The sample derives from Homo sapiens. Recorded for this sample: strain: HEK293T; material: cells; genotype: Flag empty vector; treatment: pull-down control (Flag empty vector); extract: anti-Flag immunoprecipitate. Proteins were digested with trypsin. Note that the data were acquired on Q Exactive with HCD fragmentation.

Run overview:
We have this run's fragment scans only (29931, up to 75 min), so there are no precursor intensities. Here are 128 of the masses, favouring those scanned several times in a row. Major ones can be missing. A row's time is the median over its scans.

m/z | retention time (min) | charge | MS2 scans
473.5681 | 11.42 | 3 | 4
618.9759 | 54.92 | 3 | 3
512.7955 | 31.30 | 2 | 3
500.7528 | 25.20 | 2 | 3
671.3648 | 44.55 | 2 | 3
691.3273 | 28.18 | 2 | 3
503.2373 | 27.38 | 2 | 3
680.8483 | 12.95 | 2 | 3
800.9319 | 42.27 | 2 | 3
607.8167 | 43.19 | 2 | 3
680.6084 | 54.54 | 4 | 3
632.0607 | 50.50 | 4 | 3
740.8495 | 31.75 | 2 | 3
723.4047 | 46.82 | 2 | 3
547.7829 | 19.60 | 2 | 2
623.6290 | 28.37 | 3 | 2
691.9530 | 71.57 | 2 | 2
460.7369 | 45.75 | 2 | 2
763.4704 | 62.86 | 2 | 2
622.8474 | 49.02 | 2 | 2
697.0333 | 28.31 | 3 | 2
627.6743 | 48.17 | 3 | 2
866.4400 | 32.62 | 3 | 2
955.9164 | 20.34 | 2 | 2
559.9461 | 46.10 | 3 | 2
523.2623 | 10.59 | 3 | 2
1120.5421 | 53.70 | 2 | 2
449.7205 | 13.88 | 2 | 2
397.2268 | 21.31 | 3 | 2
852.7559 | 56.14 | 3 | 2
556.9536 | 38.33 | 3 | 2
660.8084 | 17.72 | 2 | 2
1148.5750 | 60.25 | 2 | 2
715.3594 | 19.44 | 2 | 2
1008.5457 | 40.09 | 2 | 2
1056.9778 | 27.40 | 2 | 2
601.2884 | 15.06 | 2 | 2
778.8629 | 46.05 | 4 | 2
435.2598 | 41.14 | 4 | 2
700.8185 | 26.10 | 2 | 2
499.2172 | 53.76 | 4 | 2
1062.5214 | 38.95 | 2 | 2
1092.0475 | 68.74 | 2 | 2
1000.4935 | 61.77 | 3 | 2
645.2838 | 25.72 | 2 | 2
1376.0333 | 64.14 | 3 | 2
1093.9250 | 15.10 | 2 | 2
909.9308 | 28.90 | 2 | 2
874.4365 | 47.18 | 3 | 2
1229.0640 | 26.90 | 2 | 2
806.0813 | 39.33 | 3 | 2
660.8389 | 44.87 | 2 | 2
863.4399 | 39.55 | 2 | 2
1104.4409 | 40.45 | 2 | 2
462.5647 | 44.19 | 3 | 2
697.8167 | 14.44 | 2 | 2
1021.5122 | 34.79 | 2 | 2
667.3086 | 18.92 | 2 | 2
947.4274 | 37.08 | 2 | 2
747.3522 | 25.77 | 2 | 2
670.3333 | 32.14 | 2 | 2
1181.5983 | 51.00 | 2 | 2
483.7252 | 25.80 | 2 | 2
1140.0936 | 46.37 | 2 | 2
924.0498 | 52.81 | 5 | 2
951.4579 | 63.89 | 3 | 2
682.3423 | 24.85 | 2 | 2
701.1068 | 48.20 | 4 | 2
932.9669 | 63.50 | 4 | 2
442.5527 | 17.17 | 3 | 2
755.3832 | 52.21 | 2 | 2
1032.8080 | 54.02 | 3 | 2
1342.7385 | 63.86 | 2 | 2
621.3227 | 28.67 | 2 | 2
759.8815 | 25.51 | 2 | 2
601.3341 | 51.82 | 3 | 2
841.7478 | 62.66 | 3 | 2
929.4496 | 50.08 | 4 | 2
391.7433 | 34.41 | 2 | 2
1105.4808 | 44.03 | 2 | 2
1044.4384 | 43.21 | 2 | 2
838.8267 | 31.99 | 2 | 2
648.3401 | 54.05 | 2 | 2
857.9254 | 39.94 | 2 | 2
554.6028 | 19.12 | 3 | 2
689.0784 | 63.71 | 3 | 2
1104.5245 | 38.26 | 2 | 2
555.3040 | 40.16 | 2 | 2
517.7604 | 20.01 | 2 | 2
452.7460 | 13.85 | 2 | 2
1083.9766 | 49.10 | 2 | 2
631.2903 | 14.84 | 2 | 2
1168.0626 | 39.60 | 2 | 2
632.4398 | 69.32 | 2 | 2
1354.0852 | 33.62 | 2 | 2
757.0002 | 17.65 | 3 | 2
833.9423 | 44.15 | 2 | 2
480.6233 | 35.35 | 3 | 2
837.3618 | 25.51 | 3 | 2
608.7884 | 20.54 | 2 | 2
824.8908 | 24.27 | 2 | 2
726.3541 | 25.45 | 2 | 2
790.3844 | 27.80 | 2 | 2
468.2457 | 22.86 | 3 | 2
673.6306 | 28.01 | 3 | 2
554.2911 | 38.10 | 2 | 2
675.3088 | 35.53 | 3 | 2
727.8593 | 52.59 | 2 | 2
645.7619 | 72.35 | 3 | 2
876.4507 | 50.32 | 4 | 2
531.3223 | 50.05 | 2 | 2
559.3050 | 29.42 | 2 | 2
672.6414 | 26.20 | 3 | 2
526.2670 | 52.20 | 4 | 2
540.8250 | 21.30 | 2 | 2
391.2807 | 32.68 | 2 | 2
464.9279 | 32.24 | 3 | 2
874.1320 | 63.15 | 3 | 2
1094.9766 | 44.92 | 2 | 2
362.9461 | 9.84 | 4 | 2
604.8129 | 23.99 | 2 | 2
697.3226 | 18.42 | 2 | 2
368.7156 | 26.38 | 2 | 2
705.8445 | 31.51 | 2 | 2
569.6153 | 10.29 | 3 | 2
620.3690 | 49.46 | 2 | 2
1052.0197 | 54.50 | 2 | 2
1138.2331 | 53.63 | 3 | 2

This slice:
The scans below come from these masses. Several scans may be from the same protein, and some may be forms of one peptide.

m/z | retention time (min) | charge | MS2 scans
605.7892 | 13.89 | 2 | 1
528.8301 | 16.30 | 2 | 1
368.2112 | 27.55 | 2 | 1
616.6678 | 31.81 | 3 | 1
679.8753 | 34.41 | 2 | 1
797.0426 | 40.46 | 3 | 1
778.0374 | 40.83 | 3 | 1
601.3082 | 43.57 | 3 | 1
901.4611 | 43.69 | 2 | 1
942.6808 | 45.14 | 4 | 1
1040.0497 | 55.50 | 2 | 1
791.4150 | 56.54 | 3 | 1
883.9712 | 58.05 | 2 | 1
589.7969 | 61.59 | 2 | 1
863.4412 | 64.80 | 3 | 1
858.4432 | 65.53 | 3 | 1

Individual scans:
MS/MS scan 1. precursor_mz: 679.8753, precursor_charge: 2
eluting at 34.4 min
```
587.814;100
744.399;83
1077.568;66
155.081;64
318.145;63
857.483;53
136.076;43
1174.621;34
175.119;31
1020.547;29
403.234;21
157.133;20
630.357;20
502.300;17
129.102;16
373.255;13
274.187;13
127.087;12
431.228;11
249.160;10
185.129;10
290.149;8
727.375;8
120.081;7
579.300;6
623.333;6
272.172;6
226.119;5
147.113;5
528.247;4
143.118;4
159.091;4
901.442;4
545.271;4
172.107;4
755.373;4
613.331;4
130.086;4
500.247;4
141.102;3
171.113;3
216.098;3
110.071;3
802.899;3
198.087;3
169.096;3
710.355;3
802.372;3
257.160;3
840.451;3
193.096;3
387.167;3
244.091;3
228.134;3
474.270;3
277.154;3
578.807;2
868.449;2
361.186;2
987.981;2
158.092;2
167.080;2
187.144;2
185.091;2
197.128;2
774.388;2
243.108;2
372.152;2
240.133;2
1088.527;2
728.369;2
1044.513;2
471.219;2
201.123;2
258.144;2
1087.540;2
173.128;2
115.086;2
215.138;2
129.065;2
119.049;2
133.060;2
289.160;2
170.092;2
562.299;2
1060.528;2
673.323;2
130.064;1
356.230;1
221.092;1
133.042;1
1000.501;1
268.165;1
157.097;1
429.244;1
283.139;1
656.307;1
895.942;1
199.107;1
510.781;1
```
Peptide candidates: {"LAPGYINQEVVR": 0.99}
Protein: F-box/LRR-repeat protein 18 (FBXL18, Q96ME1)
Fragment matches: 587.814 [y10^2+], 744.399 [y6], 1077.568 [y9], 155.081 [internal PG], 318.145 [internal PGY], 857.483 [y7], 136.076 [imm Y], 1174.621 [y10], 175.119 [y1], 1020.547 [y8], 157.133 [a2], 630.357 [y5], 502.300 [y4], 373.255 [y3], 274.187 [y2], 127.087 [internal PG-CO], 431.228 [internal PGYI], 249.160 [internal YI-CO], 185.129 [b2], 727.375 [y6-NH3], 579.300 [y10-NH3^2+], 623.333 [y11^2+], 226.119 [internal APG], 545.271 [internal PGYIN], 613.331 [y5-NH3], 141.102 [internal AP-CO], 169.096 [internal AP], 257.160 [y2-NH3], 840.451 [y7-NH3], 193.096 [internal GY-CO], 228.134 [internal IN], 277.154 [internal YI], 578.807 [y10-H2O^2+], 158.092 [y1-NH3], 243.108 [internal NQ], 372.152 [internal NQE], 471.219 [internal NQEV], 356.230 [y3-NH3], 221.092 [internal GY], 429.244 [y7^2+], 510.781 [y8^2+]

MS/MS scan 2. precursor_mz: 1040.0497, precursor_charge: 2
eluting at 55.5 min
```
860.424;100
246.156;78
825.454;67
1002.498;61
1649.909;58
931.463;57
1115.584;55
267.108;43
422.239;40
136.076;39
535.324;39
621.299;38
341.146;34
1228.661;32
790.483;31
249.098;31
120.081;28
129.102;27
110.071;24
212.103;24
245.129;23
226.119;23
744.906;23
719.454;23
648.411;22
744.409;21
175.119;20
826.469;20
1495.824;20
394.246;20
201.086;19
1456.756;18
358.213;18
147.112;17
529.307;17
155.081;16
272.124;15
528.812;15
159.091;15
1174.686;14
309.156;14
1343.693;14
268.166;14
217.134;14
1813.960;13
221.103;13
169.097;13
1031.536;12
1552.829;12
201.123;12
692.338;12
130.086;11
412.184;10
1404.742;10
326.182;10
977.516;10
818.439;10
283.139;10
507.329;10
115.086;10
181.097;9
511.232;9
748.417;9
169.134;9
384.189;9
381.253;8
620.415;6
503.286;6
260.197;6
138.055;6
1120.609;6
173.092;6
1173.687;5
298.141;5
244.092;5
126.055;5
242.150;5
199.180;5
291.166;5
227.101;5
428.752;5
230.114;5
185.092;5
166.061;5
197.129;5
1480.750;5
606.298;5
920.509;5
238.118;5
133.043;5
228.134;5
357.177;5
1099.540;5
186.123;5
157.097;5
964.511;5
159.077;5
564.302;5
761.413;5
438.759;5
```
Peptide candidates: {"AEASAPGPGLLLAAPAAPYDAR": 0.99}
Protein: Chromobox protein homolog 6 (CBX6, O95503)
Fragment matches: 860.424 [y8], 246.156 [y2], 825.454 [y17^2+], 1002.498 [y10], 1649.909 [y17], 931.463 [y9], 1115.584 [y11], 422.239 [internal PGPGL], 136.076 [imm Y], 535.324 [internal PGPGLL], 621.299 [y5], 341.146 [b4-H2O], 1228.661 [y12], 212.103 [internal GPG], 226.119 [internal APG], 175.119 [y1], 1495.824 [y15], 201.086 [b2], 155.081 [internal PG], 272.124 [b3], 309.156 [internal PGPG], 268.166 [internal PGL], 169.097 [internal AP], 1031.536 [precursor-NH3^2+], 692.338 [y6], 412.184 [b5-H2O], 748.417 [y15^2+], 173.092 [a2], 230.114 [internal ASA], 964.511 [b11], 159.077 [internal AS]

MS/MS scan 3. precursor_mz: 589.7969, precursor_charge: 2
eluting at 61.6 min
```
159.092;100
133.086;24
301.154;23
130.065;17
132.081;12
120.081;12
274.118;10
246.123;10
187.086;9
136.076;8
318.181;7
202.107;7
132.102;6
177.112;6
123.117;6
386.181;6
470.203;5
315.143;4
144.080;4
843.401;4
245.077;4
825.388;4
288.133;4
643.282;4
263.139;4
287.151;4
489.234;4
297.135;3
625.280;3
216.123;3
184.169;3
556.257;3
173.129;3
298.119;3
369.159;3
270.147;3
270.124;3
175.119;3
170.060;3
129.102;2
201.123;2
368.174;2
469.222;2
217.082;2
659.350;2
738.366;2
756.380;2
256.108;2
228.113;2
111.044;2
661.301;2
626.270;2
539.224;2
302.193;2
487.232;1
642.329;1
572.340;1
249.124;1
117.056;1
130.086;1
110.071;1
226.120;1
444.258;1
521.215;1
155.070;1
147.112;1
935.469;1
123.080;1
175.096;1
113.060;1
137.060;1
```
Peptide candidates: {"QWATSSLSWL": 0.99}
Protein: Origin recognition complex subunit 4 (ORC4, O43929)
Fragment matches: 159.092 [imm W], 274.118 [internal SW], 246.123 [internal SW-CO], 318.181 [y2], 132.102 [y1], 386.181 [b3], 470.203 [b4-NH3], 315.143 [b2], 843.401 [b8-H2O], 643.282 [b6-H2O], 287.151 [a2], 297.135 [b2-H2O], 556.257 [b5-H2O], 173.129 [internal SL-CO], 298.119 [b2-NH3], 369.159 [b3-NH3], 201.123 [internal SL], 368.174 [b3-H2O], 469.222 [b4-H2O], 756.380 [b7-H2O], 256.108 [internal SW-H2O], 661.301 [b6], 487.232 [b4]

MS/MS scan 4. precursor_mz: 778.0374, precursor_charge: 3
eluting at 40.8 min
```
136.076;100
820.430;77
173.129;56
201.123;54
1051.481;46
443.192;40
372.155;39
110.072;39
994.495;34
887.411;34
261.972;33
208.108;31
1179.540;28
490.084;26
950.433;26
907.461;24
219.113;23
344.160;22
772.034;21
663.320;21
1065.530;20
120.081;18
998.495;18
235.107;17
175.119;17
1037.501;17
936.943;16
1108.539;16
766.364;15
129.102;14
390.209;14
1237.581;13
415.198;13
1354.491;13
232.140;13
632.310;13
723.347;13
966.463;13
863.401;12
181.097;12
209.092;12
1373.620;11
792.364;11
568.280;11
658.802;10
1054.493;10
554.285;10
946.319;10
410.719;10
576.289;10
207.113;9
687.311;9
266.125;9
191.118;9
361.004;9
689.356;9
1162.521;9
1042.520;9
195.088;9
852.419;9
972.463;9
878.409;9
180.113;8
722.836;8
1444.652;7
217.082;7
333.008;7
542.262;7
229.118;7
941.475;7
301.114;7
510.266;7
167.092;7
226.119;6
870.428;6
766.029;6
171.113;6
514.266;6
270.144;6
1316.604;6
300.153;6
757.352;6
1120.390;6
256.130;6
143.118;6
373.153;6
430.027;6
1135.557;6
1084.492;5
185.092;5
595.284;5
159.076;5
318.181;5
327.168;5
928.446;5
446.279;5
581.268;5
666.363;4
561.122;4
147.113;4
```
Peptide candidates: {"QPYAVSELAGHQTSAESWGTGR": 0.99}
Protein: Large ribosomal subunit protein uL4 (RPL4, P36578)
Fragment matches: 136.076 [imm Y], 1051.481 [y10], 443.192 [b4-NH3], 372.155 [b3-NH3], 110.072 [imm H], 887.411 [y17^2+], 208.108 [b2-H2O], 1179.540 [y11], 950.433 [y9], 772.034 [precursor-H2O^3+], 663.320 [y6], 998.495 [b10-H2O], 235.107 [internal YA], 175.119 [y1], 936.943 [y18^2+], 390.209 [y4], 232.140 [y2], 632.310 [b12-H2O^2+], 863.401 [y8], 209.092 [b2-NH3], 1373.620 [y13], 792.364 [y7], 568.280 [b11-H2O^2+], 658.802 [y12^2+], 576.289 [y5], 207.113 [internal YA-CO], 687.311 [y13^2+], 266.125 [internal HQ], 1162.521 [y11-NH3], 195.088 [internal GH], 972.463 [y19^2+], 878.409 [y17-H2O^2+], 722.836 [y14^2+], 1444.652 [y14], 217.082 [internal SE], 542.262 [b5-NH3], 941.475 [b9-H2O], 167.092 [internal GH-CO], 226.119 [b2], 870.428 [b8-H2O], 171.113 [internal AV], 1316.604 [y12], 757.352 [b7-H2O], 143.118 [internal AV-CO], 1135.557 [b11-H2O], 159.076 [internal SA], 581.268 [y11-H2O^2+]

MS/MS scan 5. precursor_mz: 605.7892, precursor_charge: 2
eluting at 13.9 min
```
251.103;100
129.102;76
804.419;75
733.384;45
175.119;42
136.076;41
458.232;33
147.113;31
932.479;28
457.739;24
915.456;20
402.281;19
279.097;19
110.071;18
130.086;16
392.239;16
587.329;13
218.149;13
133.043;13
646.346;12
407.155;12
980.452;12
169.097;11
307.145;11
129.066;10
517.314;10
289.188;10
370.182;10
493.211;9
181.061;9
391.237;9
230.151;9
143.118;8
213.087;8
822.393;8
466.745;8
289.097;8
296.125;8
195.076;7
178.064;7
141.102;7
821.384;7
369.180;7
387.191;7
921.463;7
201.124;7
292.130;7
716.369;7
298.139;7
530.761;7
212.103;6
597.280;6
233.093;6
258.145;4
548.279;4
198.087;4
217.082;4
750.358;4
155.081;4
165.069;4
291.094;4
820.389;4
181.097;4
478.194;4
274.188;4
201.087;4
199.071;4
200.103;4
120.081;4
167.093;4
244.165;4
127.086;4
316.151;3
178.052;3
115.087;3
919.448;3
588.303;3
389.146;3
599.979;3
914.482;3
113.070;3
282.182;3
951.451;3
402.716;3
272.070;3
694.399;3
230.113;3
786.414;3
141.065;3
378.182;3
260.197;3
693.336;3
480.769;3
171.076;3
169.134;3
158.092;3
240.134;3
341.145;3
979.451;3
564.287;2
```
Peptide candidates: {"DYQASEDKVR": 0.99}
Protein: F-box/LRR-repeat protein 18 (FBXL18, Q96ME1)
Fragment matches: 251.103 [a2], 804.419 [y7], 733.384 [y6], 175.119 [y1], 136.076 [imm Y], 458.232 [y8-NH3^2+], 932.479 [y8], 457.739 [y8-H2O^2+], 915.456 [y8-NH3], 402.281 [y3], 279.097 [b2], 646.346 [y5], 407.155 [b3], 517.314 [y4], 466.745 [y8^2+], 292.130 [internal YQ], 597.280 [precursor-NH3^2+], 548.279 [y9^2+], 217.082 [internal SE], 478.194 [b4], 274.188 [y2], 199.071 [internal SE-H2O], 200.103 [internal QA], 389.146 [b3-H2O], 914.482 [y8-H2O], 402.716 [y7^2+], 786.414 [y7-H2O], 158.092 [y1-NH3]

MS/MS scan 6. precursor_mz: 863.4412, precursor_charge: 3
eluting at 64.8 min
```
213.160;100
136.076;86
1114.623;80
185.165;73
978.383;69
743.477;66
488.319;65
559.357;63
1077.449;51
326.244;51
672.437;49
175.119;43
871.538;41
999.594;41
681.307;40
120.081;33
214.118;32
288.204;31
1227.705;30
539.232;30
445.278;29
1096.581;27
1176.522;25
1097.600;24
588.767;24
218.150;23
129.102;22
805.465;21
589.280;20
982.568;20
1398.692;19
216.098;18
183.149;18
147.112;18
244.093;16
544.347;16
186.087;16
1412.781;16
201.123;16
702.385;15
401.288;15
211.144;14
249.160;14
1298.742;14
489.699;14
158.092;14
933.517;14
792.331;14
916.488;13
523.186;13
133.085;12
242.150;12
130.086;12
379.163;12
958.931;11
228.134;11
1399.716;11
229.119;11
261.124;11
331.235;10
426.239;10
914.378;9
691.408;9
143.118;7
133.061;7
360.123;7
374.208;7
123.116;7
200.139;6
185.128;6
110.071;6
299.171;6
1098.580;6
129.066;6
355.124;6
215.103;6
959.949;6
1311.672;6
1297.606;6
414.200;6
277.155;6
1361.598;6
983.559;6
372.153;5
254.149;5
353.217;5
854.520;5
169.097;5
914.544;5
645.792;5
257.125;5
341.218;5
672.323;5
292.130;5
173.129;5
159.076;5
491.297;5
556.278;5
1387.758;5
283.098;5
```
Peptide candidates: {"YPDM[Oxidation]PTAADVVNALDQQALASILR": 0.98}
Protein: 12S rRNA N(4)-cytidine methyltransferase METTL15 (METTL15, A6NJ78)
Fragment matches: 136.076 [imm Y], 1114.623 [y10], 978.383 [b9], 743.477 [y7], 488.319 [y4], 559.357 [y5], 1077.449 [b10], 672.437 [y6], 175.119 [y1], 871.538 [y8], 999.594 [y9], 214.118 [internal VN], 288.204 [y2], 1227.705 [y11], 1176.522 [b11], 1097.600 [y10-NH3], 982.568 [y9-NH3], 216.098 [internal DQ-CO], 244.093 [internal DQ], 186.087 [internal NA], 1412.781 [y13], 201.123 [internal SI], 401.288 [y3], 1298.742 [y12], 158.092 [y1-NH3], 792.331 [b7], 523.186 [b4], 229.119 [internal LD], 261.124 [b2], 360.123 [internal PDM[Oxidation]], 185.128 [internal AL], 299.171 [internal NAL], 1098.580 [y21-NH3^2+], 215.103 [internal DV], 1297.606 [b13-CH4SO], 414.200 [internal NALD], 1361.598 [b13], 372.153 [internal DQQ], 854.520 [y8-NH3], 257.125 [internal QQ], 173.129 [internal SI-CO], 159.076 [internal AS], 491.297 [y9-H2O^2+]

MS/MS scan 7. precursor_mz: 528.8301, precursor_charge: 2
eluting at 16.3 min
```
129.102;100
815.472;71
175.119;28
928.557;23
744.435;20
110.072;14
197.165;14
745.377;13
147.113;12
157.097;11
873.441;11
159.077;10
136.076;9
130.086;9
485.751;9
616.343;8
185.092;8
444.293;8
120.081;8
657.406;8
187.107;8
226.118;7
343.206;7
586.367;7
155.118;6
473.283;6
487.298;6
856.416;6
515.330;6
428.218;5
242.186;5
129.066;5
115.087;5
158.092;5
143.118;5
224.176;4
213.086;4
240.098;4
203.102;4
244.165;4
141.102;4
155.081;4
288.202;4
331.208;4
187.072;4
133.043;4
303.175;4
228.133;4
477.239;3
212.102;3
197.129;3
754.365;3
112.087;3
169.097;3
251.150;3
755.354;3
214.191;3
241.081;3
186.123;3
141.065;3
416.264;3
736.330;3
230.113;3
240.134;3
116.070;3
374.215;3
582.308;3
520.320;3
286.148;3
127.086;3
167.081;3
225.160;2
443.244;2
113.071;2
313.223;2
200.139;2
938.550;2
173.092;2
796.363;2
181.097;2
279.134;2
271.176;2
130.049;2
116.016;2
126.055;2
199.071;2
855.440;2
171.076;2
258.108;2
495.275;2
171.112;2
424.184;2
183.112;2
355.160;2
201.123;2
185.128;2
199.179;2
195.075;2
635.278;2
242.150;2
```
Peptide candidates: {"KIASAIVQAR": 0.98}
Protein: 12S rRNA N(4)-cytidine methyltransferase METTL15 (METTL15, A6NJ78)
Fragment matches: 815.472 [y8], 175.119 [y1], 928.557 [y9], 744.435 [y7], 657.406 [y6], 586.367 [y5], 473.283 [y4], 242.186 [b2], 158.092 [y1-NH3], 224.176 [b2-H2O], 212.102 [internal ASA-H2O], 112.087 [imm R-NH3], 214.191 [a2], 230.113 [internal ASA], 374.215 [y3], 520.320 [precursor-NH3^2+], 225.160 [b2-NH3], 313.223 [b3]

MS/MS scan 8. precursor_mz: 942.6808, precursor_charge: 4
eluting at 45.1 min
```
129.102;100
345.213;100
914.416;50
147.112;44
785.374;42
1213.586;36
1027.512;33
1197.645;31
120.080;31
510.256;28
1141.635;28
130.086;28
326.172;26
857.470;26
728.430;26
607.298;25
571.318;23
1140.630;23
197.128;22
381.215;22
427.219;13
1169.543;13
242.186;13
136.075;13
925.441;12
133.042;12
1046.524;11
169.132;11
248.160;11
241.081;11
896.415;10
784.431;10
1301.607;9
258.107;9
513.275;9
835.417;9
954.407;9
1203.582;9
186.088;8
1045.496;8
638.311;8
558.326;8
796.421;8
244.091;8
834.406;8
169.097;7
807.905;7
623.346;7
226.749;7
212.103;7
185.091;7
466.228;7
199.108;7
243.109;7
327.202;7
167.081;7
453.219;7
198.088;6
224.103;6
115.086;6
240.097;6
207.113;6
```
Peptide candidates: {"LKVESEENDQTFSEKPASSTEENC[Carbamidomethyl]LEFQESFK selected as M+1": 0.80, "LKVESEEN[Deamidated]DQTFSEKPASSTEENC[Carbamidomethyl]LEFQESFK": 0.05}
Either deamidation, or the instrument picked a heavier isotope.
Protein: Swi5-dependent recombination DNA repair protein 1 homolog (SFR1, Q86XK3)
Fragment matches (best match): 129.102 [y1-H2O], 914.416 [y7], 147.112 [y1], 785.374 [y6], 1027.512 [y8], 120.080 [imm F], 510.256 [y4], 130.086 [y1-NH3], 381.215 [y3], 1169.543 [y9-H2O], 242.186 [b2], 133.042 [imm C(cam)], 896.415 [y7-H2O], 1301.607 [y10], 1045.496 [b19-NH3^2+], 638.311 [y5]

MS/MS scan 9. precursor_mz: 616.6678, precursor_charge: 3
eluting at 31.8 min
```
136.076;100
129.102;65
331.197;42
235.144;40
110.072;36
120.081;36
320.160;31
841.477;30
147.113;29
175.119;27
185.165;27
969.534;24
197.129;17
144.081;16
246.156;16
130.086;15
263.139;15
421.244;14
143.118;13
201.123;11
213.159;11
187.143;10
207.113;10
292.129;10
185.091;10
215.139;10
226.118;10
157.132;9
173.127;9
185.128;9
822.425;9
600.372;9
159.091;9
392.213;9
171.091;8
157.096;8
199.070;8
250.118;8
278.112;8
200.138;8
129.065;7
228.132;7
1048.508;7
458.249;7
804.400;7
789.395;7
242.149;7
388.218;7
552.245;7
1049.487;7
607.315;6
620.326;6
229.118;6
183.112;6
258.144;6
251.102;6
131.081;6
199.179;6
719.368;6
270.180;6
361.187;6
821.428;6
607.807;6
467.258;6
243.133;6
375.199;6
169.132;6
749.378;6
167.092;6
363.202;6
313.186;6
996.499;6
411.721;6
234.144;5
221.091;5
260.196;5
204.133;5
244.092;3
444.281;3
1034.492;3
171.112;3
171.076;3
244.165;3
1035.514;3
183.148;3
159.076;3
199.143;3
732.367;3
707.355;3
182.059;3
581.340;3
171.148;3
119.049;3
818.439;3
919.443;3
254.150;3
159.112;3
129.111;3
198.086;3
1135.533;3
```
Peptide candidates: none found

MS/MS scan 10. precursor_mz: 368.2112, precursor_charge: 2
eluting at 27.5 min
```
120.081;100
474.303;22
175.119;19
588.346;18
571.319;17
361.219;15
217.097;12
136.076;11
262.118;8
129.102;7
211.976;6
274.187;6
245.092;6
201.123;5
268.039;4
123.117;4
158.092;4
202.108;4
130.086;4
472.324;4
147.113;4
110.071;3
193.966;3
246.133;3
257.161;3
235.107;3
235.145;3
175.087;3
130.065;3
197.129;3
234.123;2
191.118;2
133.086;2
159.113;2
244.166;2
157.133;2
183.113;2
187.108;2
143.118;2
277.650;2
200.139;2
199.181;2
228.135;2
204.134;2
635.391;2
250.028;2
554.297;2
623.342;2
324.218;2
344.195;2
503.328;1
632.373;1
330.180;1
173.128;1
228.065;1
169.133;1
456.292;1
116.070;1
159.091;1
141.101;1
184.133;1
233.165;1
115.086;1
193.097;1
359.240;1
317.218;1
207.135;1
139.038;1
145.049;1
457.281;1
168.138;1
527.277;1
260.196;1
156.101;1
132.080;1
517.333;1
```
Peptide candidates: {"FGGISVR": 0.98}
Protein: Nucleoside diphosphate-linked moiety X motif 6 (NUDT6, P53370)
Fragment matches: 120.081 [imm F], 474.303 [y4], 175.119 [y1], 588.346 [y6], 571.319 [y6-NH3], 361.219 [y3], 262.118 [b3], 274.187 [y2], 201.123 [internal IS], 158.092 [y1-NH3], 257.161 [y2-NH3], 234.123 [a3], 159.113 [internal SV-CO], 183.113 [internal IS-H2O], 187.108 [internal SV], 228.135 [internal GGI], 344.195 [y3-NH3], 173.128 [internal IS-CO], 456.292 [y4-H2O], 457.281 [y4-NH3]

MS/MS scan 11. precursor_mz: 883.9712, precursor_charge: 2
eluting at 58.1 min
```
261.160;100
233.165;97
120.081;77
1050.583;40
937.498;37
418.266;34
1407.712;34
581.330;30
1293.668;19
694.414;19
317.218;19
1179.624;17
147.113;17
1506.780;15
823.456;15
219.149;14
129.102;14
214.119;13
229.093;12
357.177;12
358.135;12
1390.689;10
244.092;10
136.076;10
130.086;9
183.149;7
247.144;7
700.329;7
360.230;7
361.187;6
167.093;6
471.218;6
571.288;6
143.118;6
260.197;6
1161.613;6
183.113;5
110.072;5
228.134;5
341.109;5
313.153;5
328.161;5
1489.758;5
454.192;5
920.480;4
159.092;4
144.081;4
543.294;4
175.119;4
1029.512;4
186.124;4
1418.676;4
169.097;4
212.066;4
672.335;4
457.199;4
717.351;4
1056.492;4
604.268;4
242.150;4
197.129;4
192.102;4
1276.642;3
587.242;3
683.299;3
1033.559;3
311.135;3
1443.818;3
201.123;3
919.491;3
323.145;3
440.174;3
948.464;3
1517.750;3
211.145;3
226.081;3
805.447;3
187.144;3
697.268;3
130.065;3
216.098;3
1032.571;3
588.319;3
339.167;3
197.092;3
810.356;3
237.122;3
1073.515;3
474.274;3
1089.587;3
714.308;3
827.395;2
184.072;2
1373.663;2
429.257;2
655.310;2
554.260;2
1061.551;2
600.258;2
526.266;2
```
Peptide candidates: {"IFVNNELNELYTGLK": 0.99}
Protein: 12S rRNA N(4)-cytidine methyltransferase METTL15 (METTL15, A6NJ78)
Fragment matches: 261.160 [b2], 233.165 [a2], 120.081 [imm F], 1050.583 [y9], 937.498 [y8], 418.266 [y4], 1407.712 [y12], 581.330 [y5], 1293.668 [y11], 694.414 [y6], 317.218 [y3], 1179.624 [y10], 147.113 [y1], 1506.780 [y13], 823.456 [y7], 219.149 [internal FV-CO], 129.102 [y1-H2O], 214.119 [internal VN], 229.093 [internal NN], 357.177 [internal NEL], 358.135 [internal NNE], 1390.689 [y12-NH3], 244.092 [internal NE], 136.076 [imm Y], 130.086 [y1-NH3], 247.144 [internal FV], 700.329 [b6-NH3], 360.230 [b3], 361.187 [internal FVN], 471.218 [internal NNEL], 571.288 [b5-NH3], 260.197 [y2], 1161.613 [y10-H2O], 228.134 [internal LN], 328.161 [internal VNN], 920.480 [y8-NH3], 186.124 [internal VN-CO], 717.351 [b6], 1056.492 [b9-NH3], 1276.642 [y11-NH3], 1033.559 [y9-NH3], 919.491 [y8-H2O], 226.081 [internal NE-H2O], 805.447 [y7-H2O], 216.098 [internal NE-CO], 1032.571 [y9-H2O], 588.319 [b5], 339.167 [internal NEL-H2O], 474.274 [b4]

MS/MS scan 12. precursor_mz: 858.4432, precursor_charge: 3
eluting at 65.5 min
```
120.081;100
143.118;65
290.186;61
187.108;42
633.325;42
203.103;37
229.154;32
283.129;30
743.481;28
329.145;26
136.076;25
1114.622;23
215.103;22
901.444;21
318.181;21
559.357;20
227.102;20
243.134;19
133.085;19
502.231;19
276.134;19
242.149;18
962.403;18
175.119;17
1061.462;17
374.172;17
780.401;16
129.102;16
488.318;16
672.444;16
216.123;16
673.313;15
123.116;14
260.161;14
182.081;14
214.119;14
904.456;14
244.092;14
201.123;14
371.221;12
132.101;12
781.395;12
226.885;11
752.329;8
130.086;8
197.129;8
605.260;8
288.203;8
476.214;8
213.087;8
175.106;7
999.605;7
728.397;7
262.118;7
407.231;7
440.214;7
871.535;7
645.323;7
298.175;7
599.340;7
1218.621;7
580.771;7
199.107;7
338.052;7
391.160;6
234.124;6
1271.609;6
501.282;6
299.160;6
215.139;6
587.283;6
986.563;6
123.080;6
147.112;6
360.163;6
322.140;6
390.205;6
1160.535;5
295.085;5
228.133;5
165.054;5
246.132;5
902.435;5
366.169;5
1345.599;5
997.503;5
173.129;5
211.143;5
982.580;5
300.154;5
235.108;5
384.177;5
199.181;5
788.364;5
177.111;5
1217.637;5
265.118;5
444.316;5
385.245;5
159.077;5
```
Peptide candidates: {"YPDMPTAADVVNALDQQALASILR selected as M+1": 0.99}
Protein: 12S rRNA N(4)-cytidine methyltransferase METTL15 (METTL15, A6NJ78)
Fragment matches: 743.481 [y7], 136.076 [imm Y], 1114.622 [y10], 559.357 [y5], 962.403 [b9], 175.119 [y1], 1061.462 [b10], 488.318 [y4], 672.444 [y6], 288.203 [y2], 999.605 [y9], 871.535 [y8], 1160.535 [b11], 1345.599 [b13], 982.580 [y9-NH3]

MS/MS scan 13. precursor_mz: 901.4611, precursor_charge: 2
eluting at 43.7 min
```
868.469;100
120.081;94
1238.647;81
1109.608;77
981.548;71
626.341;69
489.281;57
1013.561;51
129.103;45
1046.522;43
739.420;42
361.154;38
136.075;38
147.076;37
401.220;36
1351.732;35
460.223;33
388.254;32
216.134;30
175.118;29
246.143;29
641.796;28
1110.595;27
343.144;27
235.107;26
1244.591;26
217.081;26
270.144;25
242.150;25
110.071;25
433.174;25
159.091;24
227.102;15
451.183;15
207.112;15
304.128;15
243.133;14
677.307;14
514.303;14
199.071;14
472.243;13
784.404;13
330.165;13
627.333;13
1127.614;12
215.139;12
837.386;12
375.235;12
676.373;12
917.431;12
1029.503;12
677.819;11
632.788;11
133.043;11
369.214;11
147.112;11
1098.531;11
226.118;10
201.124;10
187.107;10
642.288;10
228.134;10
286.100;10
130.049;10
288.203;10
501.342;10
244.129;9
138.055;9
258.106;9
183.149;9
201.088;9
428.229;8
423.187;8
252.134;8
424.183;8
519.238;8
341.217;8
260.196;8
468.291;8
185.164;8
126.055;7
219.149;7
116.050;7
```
Peptide candidates: {"FSSELEQIELHNSIR": 0.99}
Protein: Translation machinery-associated protein 16 (TMA16, Q96EY4)
Fragment matches: 868.469 [y7], 120.081 [imm F], 1238.647 [y10], 1109.608 [y9], 981.548 [y8], 626.341 [y5], 489.281 [y4], 739.420 [y6], 1351.732 [y11], 175.118 [y1], 235.107 [b2], 217.081 [internal SE], 242.150 [internal QI], 110.071 [imm H], 433.174 [b4-H2O], 451.183 [b4], 207.112 [a2], 304.128 [b3-H2O], 243.133 [internal EL], 199.071 [internal SE-H2O], 784.404 [y13^2+], 330.165 [internal SEL], 215.139 [internal EL-CO], 375.235 [y3], 676.373 [y11^2+], 917.431 [b8-NH3], 201.124 [internal SI], 288.203 [y2], 258.106 [internal EQ], 423.187 [a4]

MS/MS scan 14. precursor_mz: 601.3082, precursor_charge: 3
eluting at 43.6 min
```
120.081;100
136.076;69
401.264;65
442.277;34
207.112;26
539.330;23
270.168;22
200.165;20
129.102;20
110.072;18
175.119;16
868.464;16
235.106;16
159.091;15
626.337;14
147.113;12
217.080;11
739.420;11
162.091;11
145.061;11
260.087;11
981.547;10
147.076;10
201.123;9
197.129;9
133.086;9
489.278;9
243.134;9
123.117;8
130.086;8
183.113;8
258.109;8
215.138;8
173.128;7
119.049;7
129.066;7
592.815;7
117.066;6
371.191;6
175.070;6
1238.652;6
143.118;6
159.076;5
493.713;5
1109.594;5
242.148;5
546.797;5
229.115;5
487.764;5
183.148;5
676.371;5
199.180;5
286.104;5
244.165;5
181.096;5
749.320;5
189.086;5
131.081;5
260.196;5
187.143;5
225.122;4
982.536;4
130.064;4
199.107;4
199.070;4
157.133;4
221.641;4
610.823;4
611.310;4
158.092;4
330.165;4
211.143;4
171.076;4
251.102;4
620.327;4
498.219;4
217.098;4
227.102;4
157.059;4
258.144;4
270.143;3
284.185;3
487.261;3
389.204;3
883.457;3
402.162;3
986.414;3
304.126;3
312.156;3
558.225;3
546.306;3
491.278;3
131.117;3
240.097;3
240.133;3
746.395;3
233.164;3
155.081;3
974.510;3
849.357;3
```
The same neutral mass as scan 13, at another charge and at about the same time. Recurring here: scan 13's y1, y4, y5, y6, y7, y8, y10 and y11^2+.
Peptide candidates: {"FSSELEQIELHNSIR": 0.99}
Protein: Translation machinery-associated protein 16 (TMA16, Q96EY4)
Fragment matches: 120.081 [imm F], 207.112 [a2], 110.072 [imm H], 175.119 [y1], 868.464 [y7], 235.106 [b2], 626.337 [y5], 739.420 [y6], 981.547 [y8], 489.278 [y4], 371.191 [internal LEQ], 1238.652 [y10], 546.797 [y9-NH3^2+], 676.371 [y11^2+], 610.823 [y10-H2O^2+], 611.310 [y10-NH3^2+], 158.092 [y1-NH3], 330.165 [internal SEL], 217.098 [b2-H2O], 304.126 [b3-H2O], 312.156 [internal SEL-H2O], 546.306 [y9-H2O^2+], 491.278 [y8^2+]

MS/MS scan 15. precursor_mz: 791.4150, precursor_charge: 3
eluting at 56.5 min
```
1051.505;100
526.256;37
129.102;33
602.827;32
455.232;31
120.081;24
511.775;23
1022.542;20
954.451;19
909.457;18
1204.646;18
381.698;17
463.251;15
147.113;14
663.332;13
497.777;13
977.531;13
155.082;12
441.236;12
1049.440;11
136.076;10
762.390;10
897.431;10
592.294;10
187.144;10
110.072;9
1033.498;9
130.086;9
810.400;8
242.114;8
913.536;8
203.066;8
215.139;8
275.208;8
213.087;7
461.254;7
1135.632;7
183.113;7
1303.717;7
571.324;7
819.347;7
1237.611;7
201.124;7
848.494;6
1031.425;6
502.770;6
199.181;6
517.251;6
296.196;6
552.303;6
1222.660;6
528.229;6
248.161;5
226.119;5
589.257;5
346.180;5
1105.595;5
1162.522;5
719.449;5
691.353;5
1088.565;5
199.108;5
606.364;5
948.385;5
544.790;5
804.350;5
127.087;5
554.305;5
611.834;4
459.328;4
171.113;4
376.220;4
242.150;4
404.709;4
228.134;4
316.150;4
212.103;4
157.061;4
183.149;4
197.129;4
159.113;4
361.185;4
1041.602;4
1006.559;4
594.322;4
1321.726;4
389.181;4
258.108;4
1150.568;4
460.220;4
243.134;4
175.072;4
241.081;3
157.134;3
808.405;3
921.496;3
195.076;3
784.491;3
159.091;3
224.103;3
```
Peptide candidates: {"TPQNLHAFLISVPGSFAESGATK": 0.99}
Protein: F-box/LRR-repeat protein 18 (FBXL18, Q96ME1)
Fragment matches: 1051.505 [y11], 526.256 [y11^2+], 129.102 [y1-H2O], 602.827 [b11-H2O^2+], 455.232 [b8^2+], 120.081 [imm F], 511.775 [b9^2+], 1022.542 [b9], 954.451 [y10], 909.457 [b8], 1204.646 [b11-H2O], 381.698 [b7^2+], 463.251 [y5], 147.113 [y1], 663.332 [y7], 155.082 [internal PG], 762.390 [b7], 897.431 [y9], 592.294 [y6], 110.072 [imm H], 1033.498 [y11-H2O], 130.086 [y1-NH3], 810.400 [y8], 242.114 [internal PGS], 1135.632 [b10], 183.113 [internal IS-H2O], 1303.717 [b12-H2O], 1237.611 [y13], 201.124 [internal IS], 502.770 [b9-H2O^2+], 517.251 [y11-H2O^2+], 1222.660 [b11], 248.161 [y2], 226.119 [internal PQ], 346.180 [b6^2+], 691.353 [b6], 199.108 [b2], 127.087 [internal PG-CO], 611.834 [b11^2+], 171.113 [a2], 376.220 [y4], 228.134 [internal NL], 197.129 [internal VP], 1321.726 [b12], 389.181 [internal PGSF], 1150.568 [y12], 460.220 [internal PGSFA], 224.103 [internal PGS-H2O]

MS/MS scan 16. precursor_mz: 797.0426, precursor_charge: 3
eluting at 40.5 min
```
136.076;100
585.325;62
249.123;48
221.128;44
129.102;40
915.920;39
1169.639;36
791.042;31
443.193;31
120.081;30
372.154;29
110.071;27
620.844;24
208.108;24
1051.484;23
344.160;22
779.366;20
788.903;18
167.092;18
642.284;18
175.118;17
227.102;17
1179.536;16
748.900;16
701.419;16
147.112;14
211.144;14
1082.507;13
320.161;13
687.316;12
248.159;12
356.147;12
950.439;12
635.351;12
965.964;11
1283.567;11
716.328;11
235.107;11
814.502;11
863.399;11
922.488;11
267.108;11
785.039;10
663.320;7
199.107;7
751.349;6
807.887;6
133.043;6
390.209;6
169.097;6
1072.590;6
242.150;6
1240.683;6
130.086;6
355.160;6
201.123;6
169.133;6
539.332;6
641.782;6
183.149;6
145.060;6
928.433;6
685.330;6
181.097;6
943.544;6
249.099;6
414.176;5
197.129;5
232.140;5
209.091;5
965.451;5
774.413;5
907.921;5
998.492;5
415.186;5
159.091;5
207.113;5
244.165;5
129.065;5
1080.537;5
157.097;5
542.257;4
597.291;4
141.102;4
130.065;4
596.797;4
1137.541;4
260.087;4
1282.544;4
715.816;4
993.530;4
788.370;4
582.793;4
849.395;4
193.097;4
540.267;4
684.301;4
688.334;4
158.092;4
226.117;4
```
Relative to scan 4, the neutral mass is about 57.02 Da heavier. The peaks in common include scan 4's y1, y2, y4, y6, y8, y9, y10 and y11. Moved by the same mass, divided by the ion's charge: that scan's y12^2+ to 687.316, y13^2+ to 715.816, y14^2+ to 751.349, y17^2+ to 915.920, y18^2+ to 965.451.
Peptide candidates: {"QPYAVSELAGH[Carbamidomethyl]QTSAESWGTGR": 0.85}
Protein: Large ribosomal subunit protein uL4 (RPL4, P36578)
Fragment matches: 136.076 [imm Y], 915.920 [y17^2+], 791.042 [precursor-H2O^3+], 443.193 [b4-NH3], 372.154 [b3-NH3], 110.071 [imm H], 208.108 [b2-H2O], 1051.484 [y10], 175.118 [y1], 1179.536 [y11], 1082.507 [y20^2+], 687.316 [y12^2+], 950.439 [y9], 863.399 [y8], 663.320 [y6], 751.349 [y14^2+], 807.887 [y15^2+], 390.209 [y4], 242.150 [internal LAG], 232.140 [y2], 209.091 [b2-NH3], 965.451 [y18^2+], 998.492 [b10-H2O], 159.091 [imm W], 542.257 [b5-NH3], 597.291 [b11-NH3^2+], 596.797 [b11-H2O^2+], 715.816 [y13^2+], 158.092 [y1-NH3], 226.117 [b2]

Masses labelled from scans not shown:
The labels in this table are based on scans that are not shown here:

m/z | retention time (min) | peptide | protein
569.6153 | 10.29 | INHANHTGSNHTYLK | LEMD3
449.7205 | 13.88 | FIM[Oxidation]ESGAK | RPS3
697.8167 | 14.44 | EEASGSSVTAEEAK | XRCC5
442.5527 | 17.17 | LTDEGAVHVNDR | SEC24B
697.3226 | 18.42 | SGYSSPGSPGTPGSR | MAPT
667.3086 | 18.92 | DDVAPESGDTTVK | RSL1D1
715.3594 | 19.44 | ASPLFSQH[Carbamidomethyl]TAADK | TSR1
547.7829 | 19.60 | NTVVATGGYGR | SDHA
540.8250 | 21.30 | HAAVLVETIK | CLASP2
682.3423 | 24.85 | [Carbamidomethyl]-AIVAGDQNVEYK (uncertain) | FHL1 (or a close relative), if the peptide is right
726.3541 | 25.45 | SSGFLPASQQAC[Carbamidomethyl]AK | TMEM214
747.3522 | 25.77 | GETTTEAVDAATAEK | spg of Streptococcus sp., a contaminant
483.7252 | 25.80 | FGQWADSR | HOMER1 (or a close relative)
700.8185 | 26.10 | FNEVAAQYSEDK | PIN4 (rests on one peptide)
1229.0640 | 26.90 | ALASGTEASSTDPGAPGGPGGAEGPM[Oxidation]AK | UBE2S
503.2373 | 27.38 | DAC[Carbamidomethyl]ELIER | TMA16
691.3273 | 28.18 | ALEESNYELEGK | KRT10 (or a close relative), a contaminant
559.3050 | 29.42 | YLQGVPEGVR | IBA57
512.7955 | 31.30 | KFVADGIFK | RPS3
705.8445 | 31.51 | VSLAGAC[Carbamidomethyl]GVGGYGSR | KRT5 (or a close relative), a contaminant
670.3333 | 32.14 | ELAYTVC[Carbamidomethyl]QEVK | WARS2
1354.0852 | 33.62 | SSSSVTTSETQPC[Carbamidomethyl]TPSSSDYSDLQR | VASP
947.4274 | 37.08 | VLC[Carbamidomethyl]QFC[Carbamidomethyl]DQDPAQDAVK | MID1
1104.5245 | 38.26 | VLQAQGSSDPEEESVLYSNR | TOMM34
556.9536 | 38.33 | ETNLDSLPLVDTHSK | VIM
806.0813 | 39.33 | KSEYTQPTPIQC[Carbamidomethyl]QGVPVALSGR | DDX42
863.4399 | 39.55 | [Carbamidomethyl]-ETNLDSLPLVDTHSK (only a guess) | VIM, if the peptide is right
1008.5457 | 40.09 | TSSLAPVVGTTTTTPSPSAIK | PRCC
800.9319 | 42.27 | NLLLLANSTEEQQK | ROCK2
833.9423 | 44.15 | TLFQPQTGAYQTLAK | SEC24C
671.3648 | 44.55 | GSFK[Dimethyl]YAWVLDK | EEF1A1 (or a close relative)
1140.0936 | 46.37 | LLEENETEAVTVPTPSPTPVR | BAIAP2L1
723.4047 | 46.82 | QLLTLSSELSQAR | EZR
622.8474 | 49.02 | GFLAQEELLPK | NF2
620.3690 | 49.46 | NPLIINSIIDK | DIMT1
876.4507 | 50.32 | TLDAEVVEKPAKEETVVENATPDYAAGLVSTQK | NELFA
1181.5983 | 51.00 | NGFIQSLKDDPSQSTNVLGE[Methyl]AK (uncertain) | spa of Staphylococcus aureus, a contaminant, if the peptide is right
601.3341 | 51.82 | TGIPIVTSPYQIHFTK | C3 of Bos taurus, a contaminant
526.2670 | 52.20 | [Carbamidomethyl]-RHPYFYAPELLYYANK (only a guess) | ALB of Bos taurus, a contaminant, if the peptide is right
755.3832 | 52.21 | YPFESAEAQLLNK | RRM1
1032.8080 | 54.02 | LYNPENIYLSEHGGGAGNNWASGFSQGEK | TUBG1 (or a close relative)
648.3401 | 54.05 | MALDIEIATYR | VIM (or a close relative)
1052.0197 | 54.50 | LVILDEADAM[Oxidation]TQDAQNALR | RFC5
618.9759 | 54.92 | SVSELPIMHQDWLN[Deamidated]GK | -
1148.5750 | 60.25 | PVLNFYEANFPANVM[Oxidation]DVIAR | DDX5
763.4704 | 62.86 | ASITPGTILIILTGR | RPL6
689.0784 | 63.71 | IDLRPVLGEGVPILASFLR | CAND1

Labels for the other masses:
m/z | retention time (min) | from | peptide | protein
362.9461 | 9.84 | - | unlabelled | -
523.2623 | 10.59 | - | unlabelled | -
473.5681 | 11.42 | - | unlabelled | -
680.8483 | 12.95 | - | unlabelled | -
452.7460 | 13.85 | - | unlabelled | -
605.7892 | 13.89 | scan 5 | DYQASEDKVR | FBXL18
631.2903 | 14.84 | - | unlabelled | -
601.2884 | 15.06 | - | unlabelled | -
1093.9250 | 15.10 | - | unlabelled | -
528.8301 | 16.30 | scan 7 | KIASAIVQAR | METTL15
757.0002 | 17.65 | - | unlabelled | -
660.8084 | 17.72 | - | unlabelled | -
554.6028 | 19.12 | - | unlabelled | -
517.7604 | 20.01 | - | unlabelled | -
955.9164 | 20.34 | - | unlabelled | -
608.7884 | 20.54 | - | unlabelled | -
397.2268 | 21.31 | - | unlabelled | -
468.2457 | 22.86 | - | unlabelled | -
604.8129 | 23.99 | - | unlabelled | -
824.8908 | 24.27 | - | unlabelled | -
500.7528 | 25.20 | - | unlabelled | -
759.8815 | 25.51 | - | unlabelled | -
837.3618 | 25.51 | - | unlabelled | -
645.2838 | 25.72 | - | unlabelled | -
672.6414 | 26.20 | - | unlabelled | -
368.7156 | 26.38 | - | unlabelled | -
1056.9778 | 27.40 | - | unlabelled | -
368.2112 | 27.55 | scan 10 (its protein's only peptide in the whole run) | FGGISVR | NUDT6 (rests on one peptide)
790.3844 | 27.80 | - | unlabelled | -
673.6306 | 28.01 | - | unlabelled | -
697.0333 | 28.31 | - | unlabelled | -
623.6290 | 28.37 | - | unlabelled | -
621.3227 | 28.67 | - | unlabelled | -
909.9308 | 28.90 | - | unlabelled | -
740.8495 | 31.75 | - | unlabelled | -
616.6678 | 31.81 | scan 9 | unlabelled | -
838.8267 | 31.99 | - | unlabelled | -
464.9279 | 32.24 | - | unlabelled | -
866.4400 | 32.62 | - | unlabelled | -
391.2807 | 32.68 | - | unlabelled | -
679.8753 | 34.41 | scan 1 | LAPGYINQEVVR | FBXL18
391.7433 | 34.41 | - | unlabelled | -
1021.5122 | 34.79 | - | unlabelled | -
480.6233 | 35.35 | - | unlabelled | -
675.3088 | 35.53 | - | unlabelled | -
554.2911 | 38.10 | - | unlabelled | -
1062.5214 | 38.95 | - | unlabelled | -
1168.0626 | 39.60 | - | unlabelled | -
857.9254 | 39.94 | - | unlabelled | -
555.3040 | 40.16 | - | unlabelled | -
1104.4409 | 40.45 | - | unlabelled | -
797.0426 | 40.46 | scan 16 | QPYAVSELAGH[Carbamidomethyl]QTSAESWGTGR | RPL4
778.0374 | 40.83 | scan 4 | QPYAVSELAGHQTSAESWGTGR | RPL4
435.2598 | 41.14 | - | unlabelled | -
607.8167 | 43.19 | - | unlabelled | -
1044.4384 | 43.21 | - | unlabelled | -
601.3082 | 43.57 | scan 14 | FSSELEQIELHNSIR | TMA16
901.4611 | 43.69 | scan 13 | FSSELEQIELHNSIR | TMA16
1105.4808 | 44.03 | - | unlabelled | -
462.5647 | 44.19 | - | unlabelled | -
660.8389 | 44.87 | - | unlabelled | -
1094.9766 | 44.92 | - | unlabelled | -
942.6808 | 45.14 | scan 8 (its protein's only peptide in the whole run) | LKVESEENDQTFSEKPASSTEENC[Carbamidomethyl]LEFQESFK selected as M+1 (uncertain) | SFR1 (rests on one peptide)
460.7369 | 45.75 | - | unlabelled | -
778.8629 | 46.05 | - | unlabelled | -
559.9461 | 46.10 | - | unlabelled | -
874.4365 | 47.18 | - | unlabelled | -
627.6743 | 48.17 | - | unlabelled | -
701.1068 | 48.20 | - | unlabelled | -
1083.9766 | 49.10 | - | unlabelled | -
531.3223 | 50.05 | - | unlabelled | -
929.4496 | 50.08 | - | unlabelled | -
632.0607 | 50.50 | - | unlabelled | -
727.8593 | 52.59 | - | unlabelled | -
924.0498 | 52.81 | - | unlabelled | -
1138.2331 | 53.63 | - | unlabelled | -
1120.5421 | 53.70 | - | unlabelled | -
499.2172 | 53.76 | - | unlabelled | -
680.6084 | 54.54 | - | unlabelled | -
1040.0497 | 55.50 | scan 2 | AEASAPGPGLLLAAPAAPYDAR | CBX6
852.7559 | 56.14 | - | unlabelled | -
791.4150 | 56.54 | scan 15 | TPQNLHAFLISVPGSFAESGATK | FBXL18
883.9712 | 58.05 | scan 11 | IFVNNELNELYTGLK | METTL15
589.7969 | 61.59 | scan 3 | QWATSSLSWL | ORC4
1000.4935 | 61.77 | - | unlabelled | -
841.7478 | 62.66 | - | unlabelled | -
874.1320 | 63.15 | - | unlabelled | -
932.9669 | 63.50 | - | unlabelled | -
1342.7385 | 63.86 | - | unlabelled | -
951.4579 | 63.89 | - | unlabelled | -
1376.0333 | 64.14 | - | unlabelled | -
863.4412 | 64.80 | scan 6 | YPDM[Oxidation]PTAADVVNALDQQALASILR | METTL15
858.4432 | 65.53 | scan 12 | YPDMPTAADVVNALDQQALASILR selected as M+1 | METTL15
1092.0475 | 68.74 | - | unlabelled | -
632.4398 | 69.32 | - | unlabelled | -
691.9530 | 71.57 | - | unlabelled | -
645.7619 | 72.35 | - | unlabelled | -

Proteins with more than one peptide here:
- Scans 1, 5 and 15: 3 peptides of F-box/LRR-repeat protein 18 (FBXL18, Q96ME1). These scans cover residues 77-86, 237-248 and 258-280 of its 718 residues.
- Scans 6, 7, 11 and 12: 3 peptides of 12S rRNA N(4)-cytidine methyltransferase METTL15 (METTL15, A6NJ78). These scans cover residues 201-224, 234-243 and 290-304 of its 407 residues.